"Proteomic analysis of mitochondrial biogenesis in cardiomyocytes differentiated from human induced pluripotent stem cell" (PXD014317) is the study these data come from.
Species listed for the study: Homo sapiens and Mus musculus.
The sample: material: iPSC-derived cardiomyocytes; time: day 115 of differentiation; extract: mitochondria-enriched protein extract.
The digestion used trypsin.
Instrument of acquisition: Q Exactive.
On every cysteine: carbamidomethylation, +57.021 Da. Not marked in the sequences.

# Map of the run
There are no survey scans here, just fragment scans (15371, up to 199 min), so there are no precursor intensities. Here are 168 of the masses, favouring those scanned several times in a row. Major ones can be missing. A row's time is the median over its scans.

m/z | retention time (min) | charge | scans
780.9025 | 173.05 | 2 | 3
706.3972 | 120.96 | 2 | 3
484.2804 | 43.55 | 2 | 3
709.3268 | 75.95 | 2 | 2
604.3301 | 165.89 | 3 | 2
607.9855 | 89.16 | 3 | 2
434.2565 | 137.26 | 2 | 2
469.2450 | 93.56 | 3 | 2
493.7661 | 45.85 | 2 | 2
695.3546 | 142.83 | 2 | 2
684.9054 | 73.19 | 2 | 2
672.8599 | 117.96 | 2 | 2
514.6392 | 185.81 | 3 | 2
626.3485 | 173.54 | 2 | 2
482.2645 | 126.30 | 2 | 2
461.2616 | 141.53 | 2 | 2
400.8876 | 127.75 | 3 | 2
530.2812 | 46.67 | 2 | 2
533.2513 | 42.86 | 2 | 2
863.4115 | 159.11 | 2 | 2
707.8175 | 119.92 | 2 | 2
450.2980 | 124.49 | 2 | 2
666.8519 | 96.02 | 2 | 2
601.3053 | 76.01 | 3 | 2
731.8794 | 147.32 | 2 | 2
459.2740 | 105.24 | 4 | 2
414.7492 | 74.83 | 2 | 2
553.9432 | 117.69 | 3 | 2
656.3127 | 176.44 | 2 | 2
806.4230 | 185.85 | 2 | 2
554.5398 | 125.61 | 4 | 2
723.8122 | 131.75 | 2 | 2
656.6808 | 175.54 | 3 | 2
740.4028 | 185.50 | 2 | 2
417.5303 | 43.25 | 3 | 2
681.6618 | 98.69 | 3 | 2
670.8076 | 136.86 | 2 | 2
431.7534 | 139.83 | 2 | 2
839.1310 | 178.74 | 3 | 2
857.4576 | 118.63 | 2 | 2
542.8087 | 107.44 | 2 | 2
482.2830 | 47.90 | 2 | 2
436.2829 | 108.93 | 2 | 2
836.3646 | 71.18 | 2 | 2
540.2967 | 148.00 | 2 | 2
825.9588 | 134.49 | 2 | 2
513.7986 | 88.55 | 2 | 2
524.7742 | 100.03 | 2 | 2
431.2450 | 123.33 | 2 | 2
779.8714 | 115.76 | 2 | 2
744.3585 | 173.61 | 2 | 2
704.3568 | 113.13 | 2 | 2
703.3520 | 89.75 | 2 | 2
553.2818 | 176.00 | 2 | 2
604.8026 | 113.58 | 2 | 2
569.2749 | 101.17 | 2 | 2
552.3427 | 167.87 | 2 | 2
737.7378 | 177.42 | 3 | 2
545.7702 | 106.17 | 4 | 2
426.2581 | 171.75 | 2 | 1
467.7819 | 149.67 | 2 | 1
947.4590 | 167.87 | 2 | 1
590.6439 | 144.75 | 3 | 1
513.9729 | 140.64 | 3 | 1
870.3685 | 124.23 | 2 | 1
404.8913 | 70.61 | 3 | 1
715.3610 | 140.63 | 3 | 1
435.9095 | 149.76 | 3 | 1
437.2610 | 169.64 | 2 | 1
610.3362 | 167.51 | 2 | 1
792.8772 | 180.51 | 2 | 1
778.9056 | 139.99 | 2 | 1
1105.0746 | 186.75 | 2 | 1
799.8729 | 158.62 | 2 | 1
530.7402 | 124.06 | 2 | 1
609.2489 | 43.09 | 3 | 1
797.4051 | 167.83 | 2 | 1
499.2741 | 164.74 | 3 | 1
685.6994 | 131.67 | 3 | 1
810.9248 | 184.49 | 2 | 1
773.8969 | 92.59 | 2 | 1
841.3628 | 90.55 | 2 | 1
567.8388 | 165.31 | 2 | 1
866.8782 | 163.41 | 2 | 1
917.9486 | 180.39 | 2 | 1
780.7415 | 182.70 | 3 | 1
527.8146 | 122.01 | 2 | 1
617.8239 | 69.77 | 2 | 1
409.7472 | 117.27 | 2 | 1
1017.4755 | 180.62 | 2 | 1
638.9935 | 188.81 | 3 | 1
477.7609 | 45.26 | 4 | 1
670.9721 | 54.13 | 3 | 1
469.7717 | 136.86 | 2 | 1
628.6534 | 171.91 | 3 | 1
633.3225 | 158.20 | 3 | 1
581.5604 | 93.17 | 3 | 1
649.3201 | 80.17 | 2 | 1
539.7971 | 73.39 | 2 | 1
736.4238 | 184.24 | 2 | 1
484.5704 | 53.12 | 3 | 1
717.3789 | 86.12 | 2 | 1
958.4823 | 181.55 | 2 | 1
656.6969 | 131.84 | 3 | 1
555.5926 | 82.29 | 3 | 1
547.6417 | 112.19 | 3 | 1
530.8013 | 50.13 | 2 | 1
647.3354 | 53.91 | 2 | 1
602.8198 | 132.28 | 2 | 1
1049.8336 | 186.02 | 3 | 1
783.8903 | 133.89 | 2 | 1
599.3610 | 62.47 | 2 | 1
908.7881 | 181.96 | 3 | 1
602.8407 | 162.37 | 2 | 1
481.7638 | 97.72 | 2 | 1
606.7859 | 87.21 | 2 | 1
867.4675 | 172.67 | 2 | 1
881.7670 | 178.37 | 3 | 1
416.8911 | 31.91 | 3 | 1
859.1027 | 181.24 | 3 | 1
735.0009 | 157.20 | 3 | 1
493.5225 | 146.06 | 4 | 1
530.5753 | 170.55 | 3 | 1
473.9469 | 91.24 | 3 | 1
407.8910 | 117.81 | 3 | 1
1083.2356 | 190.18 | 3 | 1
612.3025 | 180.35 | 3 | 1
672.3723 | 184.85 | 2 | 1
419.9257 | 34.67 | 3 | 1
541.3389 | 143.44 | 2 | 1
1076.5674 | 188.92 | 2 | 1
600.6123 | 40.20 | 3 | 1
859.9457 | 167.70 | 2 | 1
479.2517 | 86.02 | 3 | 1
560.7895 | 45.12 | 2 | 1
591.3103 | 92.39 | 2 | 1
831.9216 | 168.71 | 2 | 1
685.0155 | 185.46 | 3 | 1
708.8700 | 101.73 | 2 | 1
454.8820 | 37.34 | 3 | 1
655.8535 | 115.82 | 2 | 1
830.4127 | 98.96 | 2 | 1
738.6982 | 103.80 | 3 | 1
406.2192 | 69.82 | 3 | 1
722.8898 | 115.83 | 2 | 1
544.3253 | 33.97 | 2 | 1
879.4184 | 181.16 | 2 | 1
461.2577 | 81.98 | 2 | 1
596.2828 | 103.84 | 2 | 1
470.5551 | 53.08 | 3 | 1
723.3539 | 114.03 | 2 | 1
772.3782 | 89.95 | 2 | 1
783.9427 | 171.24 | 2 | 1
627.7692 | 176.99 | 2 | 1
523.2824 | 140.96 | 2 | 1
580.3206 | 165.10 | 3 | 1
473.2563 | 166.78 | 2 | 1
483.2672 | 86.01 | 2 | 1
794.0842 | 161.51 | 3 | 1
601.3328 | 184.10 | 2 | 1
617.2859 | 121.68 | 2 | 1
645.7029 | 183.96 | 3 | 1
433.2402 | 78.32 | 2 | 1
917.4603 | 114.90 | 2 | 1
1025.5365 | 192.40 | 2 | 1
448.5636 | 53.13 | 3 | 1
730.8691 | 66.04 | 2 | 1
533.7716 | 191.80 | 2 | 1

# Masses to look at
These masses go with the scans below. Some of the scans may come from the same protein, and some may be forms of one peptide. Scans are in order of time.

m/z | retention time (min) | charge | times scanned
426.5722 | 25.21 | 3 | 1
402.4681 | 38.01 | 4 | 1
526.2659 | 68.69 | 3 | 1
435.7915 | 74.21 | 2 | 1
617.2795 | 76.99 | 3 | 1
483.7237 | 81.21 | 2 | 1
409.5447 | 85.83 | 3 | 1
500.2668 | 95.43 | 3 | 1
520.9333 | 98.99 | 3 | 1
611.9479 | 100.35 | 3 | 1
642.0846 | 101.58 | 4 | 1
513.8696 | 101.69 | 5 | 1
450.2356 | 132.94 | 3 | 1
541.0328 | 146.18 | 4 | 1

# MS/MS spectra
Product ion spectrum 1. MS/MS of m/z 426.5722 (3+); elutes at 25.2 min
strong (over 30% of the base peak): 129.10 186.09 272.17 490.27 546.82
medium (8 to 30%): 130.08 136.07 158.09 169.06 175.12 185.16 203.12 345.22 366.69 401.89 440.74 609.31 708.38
Peak annotations: 175.12 is y1+ +R | 272.17 is y2+ +P | 490.27 is y4+ +FA | 186.09 is b2+ +AN | 169.06 is b2-NH3+ | 158.09 is a2+
Suggested sequence: ANLGVFSVFAPR (90%)
Protein: Structural maintenance of chromosomes flexible hinge domain-containing protein 1 (SMCHD1, A6NHR9)

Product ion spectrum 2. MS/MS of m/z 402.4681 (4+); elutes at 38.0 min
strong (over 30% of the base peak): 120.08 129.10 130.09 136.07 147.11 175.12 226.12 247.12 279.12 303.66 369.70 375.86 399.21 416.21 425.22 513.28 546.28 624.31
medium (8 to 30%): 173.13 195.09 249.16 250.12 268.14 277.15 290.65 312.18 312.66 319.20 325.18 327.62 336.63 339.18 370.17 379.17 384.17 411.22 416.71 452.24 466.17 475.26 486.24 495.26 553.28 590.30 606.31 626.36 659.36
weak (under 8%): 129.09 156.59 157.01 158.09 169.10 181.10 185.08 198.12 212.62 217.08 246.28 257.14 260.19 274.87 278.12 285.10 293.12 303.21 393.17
Peak annotations: 175.12 is y1+ +R | 312.18 is y2+ +H | 156.59 is y2++ | 399.21 is y3+ +S | 546.28 is y4+ +F | 659.36 is y5+ +L | 158.09 is b3++ +RAS | 452.24 is b4+ +H | 553.28 is b5+ +T | 277.15 is b5++ | 624.31 is b6+ +A | 312.66 is b6++ | 425.22 is b8++ +PQ | 268.14 is b5-H2O++ | 606.31 is b6-H2O+ | 303.66 is b6-H2O++ | 416.21 is b8-H2O++ | 416.71 is b8-NH3++ | 169.10 is internal-AP | 198.12 is internal-PQ-CO | 226.12 is internal-PQ | 325.18 is internal-PQV | 120.08 is immonium F
Suggested sequence: RASHTAPQVLFSHR (99%)
Protein: Actin-related protein 2/3 complex subunit 2 (ARPC2, O15144)

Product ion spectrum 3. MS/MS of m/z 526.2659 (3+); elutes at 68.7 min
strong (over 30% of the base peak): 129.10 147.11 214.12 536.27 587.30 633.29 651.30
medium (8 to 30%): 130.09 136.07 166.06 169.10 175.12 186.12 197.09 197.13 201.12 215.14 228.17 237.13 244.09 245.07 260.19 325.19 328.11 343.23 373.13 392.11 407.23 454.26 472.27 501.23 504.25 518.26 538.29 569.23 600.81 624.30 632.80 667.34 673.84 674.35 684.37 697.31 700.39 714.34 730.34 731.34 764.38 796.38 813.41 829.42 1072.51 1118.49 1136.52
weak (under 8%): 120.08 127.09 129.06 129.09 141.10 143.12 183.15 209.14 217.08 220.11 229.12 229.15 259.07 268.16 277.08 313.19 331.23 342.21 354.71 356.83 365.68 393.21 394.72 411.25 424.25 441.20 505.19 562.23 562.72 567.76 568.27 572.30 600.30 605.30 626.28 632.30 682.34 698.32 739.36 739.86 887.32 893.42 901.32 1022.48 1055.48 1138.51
Peak annotations: 147.11 is y1+ +K | 260.19 is y2+ +I | 407.23 is y3+ +M[+15.9949] | 536.27 is y4+ +E | 651.30 is y5+ +D | 764.38 is y6+ +I | 893.42 is y7+ +E | 1022.48 is y8+ +E | 1136.52 is y9+ +N | 632.80 is y10++ +K | 682.34 is y11++ +V | 739.36 is y12++ +N | 214.12 is b2+ +VN | 313.19 is b3+ +V | 684.37 is b6+ +KNE | 813.41 is b7+ +E | 129.10 is y1-H2O+ | 130.09 is y1-NH3+ | 343.23 is y3-CH4SO+ | 472.27 is y4-CH4SO+ | 518.26 is y4-H2O+ | 587.30 is y5-CH4SO+ | 633.29 is y5-H2O+ | 700.39 is y6-CH4SO+ | 829.42 is y7-CH4SO+ | 1072.51 is y9-CH4SO+ | 1118.49 is y9-H2O+ | 600.81 is y10-CH4SO++ | 624.30 is y10-NH3++ | 197.09 is b2-NH3+ | 424.25 is b4-NH3+ | 667.34 is b6-NH3+ | 796.38 is b7-NH3+ | 186.12 is a2+ | 201.12 is internal-ID-CO | 217.08 is internal-DE-CO | 228.17 is internal-VK | 229.12 is internal-ID | 244.09 is internal-NE | 245.07 is internal-DE | 277.08 is internal-EM[+15.9949] | 342.21 is internal-NVK | 373.13 is internal-NEE | 392.11 is internal-DEM[+15.9949] | 501.23 is internal-KNEE | 505.19 is internal-IDEM[+15.9949] | 739.86 is y12++ isotope
Suggested sequence: VNVKNEEIDEM[+15.9949]IK (99%)
Protein: Myosin regulatory light chain 2, ventricular/cardiac muscle isoform (MYL2, P10916)

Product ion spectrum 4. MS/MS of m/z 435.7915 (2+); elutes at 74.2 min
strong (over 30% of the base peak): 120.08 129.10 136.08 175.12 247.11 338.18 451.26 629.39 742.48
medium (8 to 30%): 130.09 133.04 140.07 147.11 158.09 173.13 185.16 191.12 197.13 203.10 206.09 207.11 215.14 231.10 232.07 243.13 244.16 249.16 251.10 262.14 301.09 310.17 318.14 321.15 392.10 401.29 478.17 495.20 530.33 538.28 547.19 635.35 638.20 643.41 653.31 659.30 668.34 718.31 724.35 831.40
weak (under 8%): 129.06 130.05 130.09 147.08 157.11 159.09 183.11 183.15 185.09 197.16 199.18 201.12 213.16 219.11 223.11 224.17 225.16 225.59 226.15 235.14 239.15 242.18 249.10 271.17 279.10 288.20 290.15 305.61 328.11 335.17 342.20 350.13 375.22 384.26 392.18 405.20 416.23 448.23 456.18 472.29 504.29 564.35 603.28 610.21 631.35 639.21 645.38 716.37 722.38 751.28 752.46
Peak annotations: 175.12 is y1+ +R | 288.20 is y2+ +L | 401.29 is y3+ +L | 530.33 is y4+ +E | 629.39 is y5+ +V | 742.48 is y6+ +L | 242.18 is b2+ +KL | 157.11 is y1-H2O+ | 158.09 is y1-NH3+ | 271.17 is y2-NH3+ | 224.17 is b2-H2O+ | 225.16 is b2-NH3+
Suggested sequence: KLVELLR (95%)
Protein: Lon protease homolog, mitochondrial (LONP1, P36776) (or a close relative)

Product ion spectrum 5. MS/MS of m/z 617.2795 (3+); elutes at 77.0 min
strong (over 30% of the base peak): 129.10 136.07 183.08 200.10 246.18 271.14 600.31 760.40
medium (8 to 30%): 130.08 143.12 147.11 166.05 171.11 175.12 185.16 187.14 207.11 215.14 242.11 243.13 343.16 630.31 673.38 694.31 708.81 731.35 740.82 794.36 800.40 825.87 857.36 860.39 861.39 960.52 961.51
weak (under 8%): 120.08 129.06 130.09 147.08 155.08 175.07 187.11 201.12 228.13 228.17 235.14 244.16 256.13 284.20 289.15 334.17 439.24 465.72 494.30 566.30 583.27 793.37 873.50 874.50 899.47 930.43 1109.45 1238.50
Peak annotations: 147.11 is y1+ +K | 246.18 is y2+ +V | 694.31 is y6+ | 857.36 is y7+ +Y | 1109.45 is y9+ +DH | 1238.50 is y10+ +E | 740.82 is y12++ +LE | 825.87 is y14++ +AV | 200.10 is b2+ +AQ | 271.14 is b3+ +A | 129.10 is y1-H2O+ | 130.08 is y1-NH3+ | 228.17 is y2-H2O+ | 630.31 is y6-CH4SO+ | 793.37 is y7-CH4SO+ | 930.43 is y8-CH4SO+ | 708.81 is y12-CH4SO++ | 183.08 is b2-NH3+ | 143.12 is internal-AV-CO | 171.11 is internal-AV | 215.14 is internal-LE-CO | 243.13 is internal-LE | 284.20 is internal-AVL | 136.07 is immonium Y
Suggested sequence: AQAVLEEDHYGM[+15.9949]EDVK (99%)
Protein: Lon protease homolog, mitochondrial (LONP1, P36776)

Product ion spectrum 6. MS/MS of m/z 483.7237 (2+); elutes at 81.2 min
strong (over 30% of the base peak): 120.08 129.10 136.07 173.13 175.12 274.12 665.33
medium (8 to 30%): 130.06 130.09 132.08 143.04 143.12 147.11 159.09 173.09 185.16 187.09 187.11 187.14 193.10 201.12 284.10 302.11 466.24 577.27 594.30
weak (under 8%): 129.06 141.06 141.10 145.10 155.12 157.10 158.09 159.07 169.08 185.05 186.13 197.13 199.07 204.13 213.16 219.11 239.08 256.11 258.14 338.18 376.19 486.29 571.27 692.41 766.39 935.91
Peak annotations: 175.12 is y1+ +R | 338.18 is y2+ +Y | 466.24 is y3+ +Q | 594.30 is y4+ +Q | 665.33 is y5+ +A | 302.11 is b2+ +DW | 158.09 is y1-NH3+ | 577.27 is y4-NH3+ | 284.10 is b2-H2O+ | 274.12 is a2+ | 136.07 is immonium Y | 159.09 is immonium W
Suggested sequence: DWAQQYR (99%)
Protein: Transmembrane protein 143 (TMEM143, Q96AN5)

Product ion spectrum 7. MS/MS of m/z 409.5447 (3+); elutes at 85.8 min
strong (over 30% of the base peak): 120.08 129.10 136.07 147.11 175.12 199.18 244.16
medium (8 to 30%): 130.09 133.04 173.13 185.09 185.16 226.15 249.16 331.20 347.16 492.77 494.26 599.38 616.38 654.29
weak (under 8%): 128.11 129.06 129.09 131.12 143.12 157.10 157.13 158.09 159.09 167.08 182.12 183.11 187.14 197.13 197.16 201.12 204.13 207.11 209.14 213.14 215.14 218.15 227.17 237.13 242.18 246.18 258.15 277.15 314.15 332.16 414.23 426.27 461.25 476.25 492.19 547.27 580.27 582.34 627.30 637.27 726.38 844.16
Peak annotations: 147.11 is y1+ +K | 244.16 is y2+ +P | 331.20 is y3+ +S | 494.26 is y4+ +Y | 654.29 is y5+ +C | 242.18 is b2+ +KI | 426.27 is b4+ +PS | 129.10 is y1-H2O+ | 130.09 is y1-NH3+ | 226.15 is y2-H2O+ | 157.10 is y3-H2O++ | 476.25 is y4-H2O+ | 637.27 is y5-NH3+ | 167.08 is internal-PS-H2O | 185.09 is internal-PS | 314.15 is internal-PSF-H2O | 332.16 is internal-PSF | 492.19 is internal-PSFC | 120.08 is immonium F | 133.04 is immonium C(cam) | 136.07 is immonium Y
Suggested sequence: KIPSFCYSPK (99%)
Protein: Tissue factor pathway inhibitor 2 (TFPI2, P48307)

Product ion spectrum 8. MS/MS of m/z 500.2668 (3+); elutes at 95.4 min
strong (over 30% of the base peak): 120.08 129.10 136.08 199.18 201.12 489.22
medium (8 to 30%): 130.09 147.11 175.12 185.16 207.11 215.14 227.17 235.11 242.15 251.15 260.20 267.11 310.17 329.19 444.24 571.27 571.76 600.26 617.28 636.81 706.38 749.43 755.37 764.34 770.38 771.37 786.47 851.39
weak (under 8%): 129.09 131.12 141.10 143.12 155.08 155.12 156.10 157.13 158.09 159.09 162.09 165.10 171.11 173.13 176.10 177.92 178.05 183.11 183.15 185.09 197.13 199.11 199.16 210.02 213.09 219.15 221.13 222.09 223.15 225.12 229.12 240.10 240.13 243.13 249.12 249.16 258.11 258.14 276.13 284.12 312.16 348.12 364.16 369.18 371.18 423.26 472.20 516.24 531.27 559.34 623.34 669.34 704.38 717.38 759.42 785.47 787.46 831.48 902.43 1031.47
Peak annotations: 147.11 is y1+ +K | 444.24 is y4+ +PAE | 531.27 is y5+ +S | 755.37 is y7+ +HS | 902.43 is y8+ +F | 1031.47 is y9+ +E | 516.24 is y9++ | 636.81 is y11++ +IQ | 227.17 is b2+ +LL | 129.10 is y1-H2O+ | 130.09 is y1-NH3+ | 258.14 is y2-H2O+ | 369.18 is y7-H2O++ | 571.27 is y10-H2O++ | 571.76 is y10-NH3++ | 199.18 is a2+ | 120.08 is immonium F
Suggested sequence: LLIQEFHSSPAEK (99%)
Protein: Transmembrane protein 143 (TMEM143, Q96AN5)

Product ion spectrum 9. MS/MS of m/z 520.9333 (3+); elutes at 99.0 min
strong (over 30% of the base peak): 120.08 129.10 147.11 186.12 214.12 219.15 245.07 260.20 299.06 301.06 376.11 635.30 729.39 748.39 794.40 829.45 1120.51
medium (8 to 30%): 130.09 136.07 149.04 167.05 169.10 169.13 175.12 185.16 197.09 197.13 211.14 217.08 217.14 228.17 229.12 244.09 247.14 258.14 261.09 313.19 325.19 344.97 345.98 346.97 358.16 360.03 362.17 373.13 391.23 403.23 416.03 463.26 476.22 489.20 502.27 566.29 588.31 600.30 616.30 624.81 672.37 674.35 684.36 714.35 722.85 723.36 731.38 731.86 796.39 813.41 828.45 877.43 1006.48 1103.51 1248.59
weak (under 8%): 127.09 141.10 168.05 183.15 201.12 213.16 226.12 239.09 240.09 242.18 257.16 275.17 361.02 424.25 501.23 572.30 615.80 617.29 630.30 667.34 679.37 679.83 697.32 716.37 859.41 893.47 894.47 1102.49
Relative to scan 3, this peptide measures about 16.00 Da lighter. Recurring here: scan 3's b2+, b3+, b6+, b7+, y1+ and y2+. Moved by the same mass: that scan's y3+ to 391.23, y5+ to 635.30, y6+ to 748.39, y7+ to 877.43, y8+ to 1006.48.
Peak annotations: 147.11 is y1+ +K | 260.20 is y2+ +I | 391.23 is y3+ +M | 635.30 is y5+ +DE | 748.39 is y6+ +I | 877.43 is y7+ +E | 1006.48 is y8+ +E | 1120.51 is y9+ +N | 624.81 is y10++ +K | 674.35 is y11++ +V | 214.12 is b2+ +VN | 313.19 is b3+ +V | 684.36 is b6+ +KNE | 813.41 is b7+ +E | 129.10 is y1-H2O+ | 130.09 is y1-NH3+ | 242.18 is y2-H2O+ | 502.27 is y4-H2O+ | 617.29 is y5-H2O+ | 859.41 is y7-H2O+ | 1102.49 is y9-H2O+ | 615.80 is y10-H2O++ | 616.30 is y10-NH3++ | 722.85 is y12-NH3++ | 197.09 is b2-NH3+ | 424.25 is b4-NH3+ | 667.34 is b6-NH3+ | 796.39 is b7-NH3+ | 186.12 is a2+ | 358.16 is internal-EID | 373.13 is internal-NEE | 376.11 is internal-DEM | 489.20 is internal-IDEM | 501.23 is internal-KNEE | 723.36 is y12-NH3++ isotope
Suggested sequence: VNVKNEEIDEMIK (99%)
Protein: Myosin regulatory light chain 2, ventricular/cardiac muscle isoform (MYL2, P10916)
Probably co-isolated: FVDLYGAQK [z=2] - 247.14 is b2+ | 275.17 is y2+ | 362.17 is b3+ | 403.23 is y4+ | 566.29 is y5+ | 679.37 is y6+ | 794.40 is y7+ | 893.47 is y8+

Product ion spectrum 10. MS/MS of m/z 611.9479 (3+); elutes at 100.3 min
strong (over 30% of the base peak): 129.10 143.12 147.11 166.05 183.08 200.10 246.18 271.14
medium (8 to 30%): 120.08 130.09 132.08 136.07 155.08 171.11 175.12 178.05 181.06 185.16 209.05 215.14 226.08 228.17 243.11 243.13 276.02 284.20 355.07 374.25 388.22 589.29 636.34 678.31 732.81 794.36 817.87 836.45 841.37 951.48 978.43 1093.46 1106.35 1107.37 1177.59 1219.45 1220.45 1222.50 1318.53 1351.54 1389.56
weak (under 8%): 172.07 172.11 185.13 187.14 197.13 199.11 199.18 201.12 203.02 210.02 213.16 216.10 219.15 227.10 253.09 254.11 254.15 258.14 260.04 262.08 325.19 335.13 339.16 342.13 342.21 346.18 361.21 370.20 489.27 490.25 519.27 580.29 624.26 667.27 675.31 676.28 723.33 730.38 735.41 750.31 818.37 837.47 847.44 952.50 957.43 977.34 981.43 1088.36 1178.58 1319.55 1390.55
Compared with scan 5, the neutral mass is about 15.99 Da lighter. Recurring here: scan 5's b2+, b3+, y1+ and y2+. Shifted by that mass, divided by the ion's charge: that scan's y6+ to 678.31, y7+ to 841.37, y9+ to 1093.46, y10+ to 1222.50, y12++ to 732.81.
Peak annotations: 147.11 is y1+ +K | 246.18 is y2+ +V | 361.21 is y3+ +D | 490.25 is y4+ +E | 678.31 is y6+ +GM | 841.37 is y7+ +Y | 978.43 is y8+ +H | 1093.46 is y9+ +D | 1222.50 is y10+ +E | 1351.54 is y11+ +E | 676.28 is y11++ | 732.81 is y12++ +L | 817.87 is y14++ +AV | 200.10 is b2+ +AQ | 271.14 is b3+ +A | 370.20 is b4+ +V | 129.10 is y1-H2O+ | 130.09 is y1-NH3+ | 228.17 is y2-H2O+ | 667.27 is y11-H2O++ | 183.08 is b2-NH3+ | 254.11 is b3-NH3+ | 172.11 is a2+ | 143.12 is internal-AV-CO | 171.11 is internal-AV | 185.16 is internal-VL-CO | 213.16 is internal-VL | 215.14 is internal-LE-CO | 243.13 is internal-LE | 253.09 is internal-DH | 284.20 is internal-AVL | 136.07 is immonium Y
Suggested sequence: AQAVLEEDHYGMEDVK (99%)
Protein: Lon protease homolog, mitochondrial (LONP1, P36776)

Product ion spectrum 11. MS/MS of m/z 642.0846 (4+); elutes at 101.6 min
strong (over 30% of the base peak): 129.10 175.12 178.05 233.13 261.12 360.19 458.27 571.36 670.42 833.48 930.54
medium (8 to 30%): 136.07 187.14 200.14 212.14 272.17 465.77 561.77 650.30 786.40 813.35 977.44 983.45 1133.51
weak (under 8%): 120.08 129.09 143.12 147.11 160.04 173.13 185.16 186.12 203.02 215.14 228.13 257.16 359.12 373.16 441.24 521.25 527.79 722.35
Peak annotations: 175.12 is y1+ +R | 458.27 is y4+ +PSV | 571.36 is y5+ +L | 670.42 is y6+ +V | 833.48 is y7+ +Y | 930.54 is y8+ +P | 465.77 is y8++ | 257.16 is y2-NH3+ | 441.24 is y4-NH3+ | 212.14 is b2-CH4SO+ | 373.16 is b3-NH3+ | 186.12 is internal-GK | 200.14 is internal-NL-CO | 228.13 is internal-NL | 233.13 is internal-PY-CO | 261.12 is internal-PY | 360.19 is internal-PYV | 136.07 is immonium Y
Suggested sequence: KM[+15.9949]NLGVGAYRDDNGKPYVLPSVR (90%)
Protein: Aspartate aminotransferase, mitochondrial (GOT2, P00505)

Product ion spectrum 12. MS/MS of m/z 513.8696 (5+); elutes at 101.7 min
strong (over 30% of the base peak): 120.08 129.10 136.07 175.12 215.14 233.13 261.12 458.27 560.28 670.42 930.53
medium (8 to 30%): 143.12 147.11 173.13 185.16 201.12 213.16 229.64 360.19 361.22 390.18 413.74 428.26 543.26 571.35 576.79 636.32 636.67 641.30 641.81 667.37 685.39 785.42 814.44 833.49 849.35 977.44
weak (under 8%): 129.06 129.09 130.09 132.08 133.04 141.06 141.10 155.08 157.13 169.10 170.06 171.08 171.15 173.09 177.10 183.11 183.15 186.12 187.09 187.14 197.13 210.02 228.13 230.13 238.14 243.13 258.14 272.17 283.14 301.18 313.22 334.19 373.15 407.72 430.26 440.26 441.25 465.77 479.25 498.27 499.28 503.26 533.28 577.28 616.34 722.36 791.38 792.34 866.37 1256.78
The same neutral mass as scan 11, in a different charge state and at about the same time. The peaks in common include scan 11's y1+, y4+, y5+, y6+, y7+, y8+ and y8++.
Peak annotations: 175.12 is y1+ +R | 361.22 is y3+ +SV | 458.27 is y4+ +P | 229.64 is y4++ | 571.35 is y5+ +L | 670.42 is y6+ +V | 833.49 is y7+ +Y | 930.53 is y8+ +P | 465.77 is y8++ | 636.32 is y17+++ | 390.18 is b3+ +KM[+15.9949]N | 503.26 is b4+ +L | 560.28 is b5+ +G | 440.26 is y4-H2O+ | 441.25 is y4-NH3+ | 373.15 is b3-NH3+ | 243.13 is b4-H2O++ | 543.26 is b5-NH3+ | 228.13 is internal-VGA | 360.19 is internal-PYV | 136.07 is immonium Y
Suggested sequence: KM[+15.9949]NLGVGAYRDDNGKPYVLPSVR (99%)
Protein: Aspartate aminotransferase, mitochondrial (GOT2, P00505)

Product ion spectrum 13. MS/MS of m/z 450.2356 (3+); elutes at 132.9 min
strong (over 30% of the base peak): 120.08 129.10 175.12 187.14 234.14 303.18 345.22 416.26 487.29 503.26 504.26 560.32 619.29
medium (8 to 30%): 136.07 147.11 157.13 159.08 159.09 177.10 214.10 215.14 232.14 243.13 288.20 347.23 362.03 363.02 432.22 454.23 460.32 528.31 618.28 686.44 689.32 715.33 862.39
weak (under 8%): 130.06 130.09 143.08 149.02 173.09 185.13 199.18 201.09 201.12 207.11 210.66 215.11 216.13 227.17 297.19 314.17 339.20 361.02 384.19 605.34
Peak annotations: 175.12 is y1+ +R | 232.14 is y2+ +G | 345.22 is y3+ +L | 416.26 is y4+ +A | 487.29 is y5+ +A | 560.32 is y10++ | 715.33 is b6+ | 862.39 is b7+ +F | 215.11 is y2-NH3+ | 120.08 is immonium F
Suggested sequence: NDLRDTFAALGR (99%)
Protein: Myosin regulatory light chain 2, ventricular/cardiac muscle isoform (MYL2, P10916)

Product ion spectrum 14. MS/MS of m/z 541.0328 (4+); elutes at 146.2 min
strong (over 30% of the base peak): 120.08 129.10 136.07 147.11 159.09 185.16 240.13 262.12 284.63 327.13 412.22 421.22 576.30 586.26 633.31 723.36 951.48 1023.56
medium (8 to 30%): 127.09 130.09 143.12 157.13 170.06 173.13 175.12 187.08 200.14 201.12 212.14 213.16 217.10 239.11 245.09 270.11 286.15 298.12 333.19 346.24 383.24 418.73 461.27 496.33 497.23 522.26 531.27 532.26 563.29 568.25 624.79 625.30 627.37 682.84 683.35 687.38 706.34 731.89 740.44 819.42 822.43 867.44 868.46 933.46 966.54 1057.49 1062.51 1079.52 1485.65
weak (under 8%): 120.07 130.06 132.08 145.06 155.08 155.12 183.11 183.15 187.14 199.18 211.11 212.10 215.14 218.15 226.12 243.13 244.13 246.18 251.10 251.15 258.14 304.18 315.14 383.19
Peak annotations: 147.11 is y1+ +K | 246.18 is y2+ +V | 383.24 is y3+ +H | 496.33 is y4+ +L | 627.37 is y5+ +M | 740.44 is y6+ +L | 966.54 is y8+ +PE | 1023.56 is y9+ +G | 731.89 is y14++ | 239.11 is b2+ +HT | 586.26 is b5+ +VTM[+15.9949] | 129.10 is y1-H2O+ | 130.09 is y1-NH3+ | 723.36 is y14-NH3++ | 421.22 is b4-H2O+ | 211.11 is b4-H2O++ | 522.26 is b5-CH4SO+ | 568.25 is b5-H2O+ | 284.63 is b5-H2O++ | 270.11 is internal-PGD | 327.13 is internal-PGDG | 383.19 is internal-IPGD | 497.23 is internal-PGDGIG
Suggested sequence: HTVTM[+15.9949]IPGDGIGPELMLHVK (99%)
Protein: Isocitrate dehydrogenase [NAD] subunit gamma, mitochondrial (IDH3G, P51553)
Probably co-isolated: GSIVWQEVFDDKAK [z=3] - 145.06 is b2+ | 218.15 is y2+ | 346.24 is y3+ | 461.27 is y4+ | 822.43 is y7+ | 951.48 is y8+

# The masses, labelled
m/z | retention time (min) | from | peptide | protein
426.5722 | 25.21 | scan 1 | ANLGVFSVFAPR | SMCHD1
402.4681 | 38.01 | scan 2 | RASHTAPQVLFSHR | ARPC2
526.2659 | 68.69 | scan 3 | VNVKNEEIDEM[+15.9949]IK | MYL2
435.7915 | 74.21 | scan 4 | KLVELLR | LONP1 (or a close relative)
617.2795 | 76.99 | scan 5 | AQAVLEEDHYGM[+15.9949]EDVK | LONP1
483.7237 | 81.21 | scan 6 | DWAQQYR | TMEM143
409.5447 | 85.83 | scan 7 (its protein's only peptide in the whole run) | KIPSFCYSPK | TFPI2 (rests on one peptide)
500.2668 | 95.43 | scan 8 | LLIQEFHSSPAEK | TMEM143
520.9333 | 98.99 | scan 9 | VNVKNEEIDEMIK | MYL2
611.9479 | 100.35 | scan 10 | AQAVLEEDHYGMEDVK | LONP1
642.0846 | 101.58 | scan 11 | KM[+15.9949]NLGVGAYRDDNGKPYVLPSVR | GOT2
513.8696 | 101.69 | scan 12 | KM[+15.9949]NLGVGAYRDDNGKPYVLPSVR | GOT2
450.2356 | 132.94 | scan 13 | NDLRDTFAALGR | MYL2
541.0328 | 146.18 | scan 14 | HTVTM[+15.9949]IPGDGIGPELMLHVK | IDH3G

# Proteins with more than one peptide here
- Scans 3, 9 and 13: 2 peptides of Myosin regulatory light chain 2, ventricular/cardiac muscle isoform (MYL2, P10916). These scans cover residues 47-71 of its 166 residues.
- Scans 4, 5 and 10: 2 peptides of Lon protease homolog, mitochondrial (LONP1, P36776). These scans cover residues 148-154 and 483-498 of its 959 residues. 1 of the peptides could also come from a close relative.
- Scans 6 and 8: 2 peptides of Transmembrane protein 143 (TMEM143, Q96AN5). These scans cover residues 65-71 and 85-97 of its 459 residues.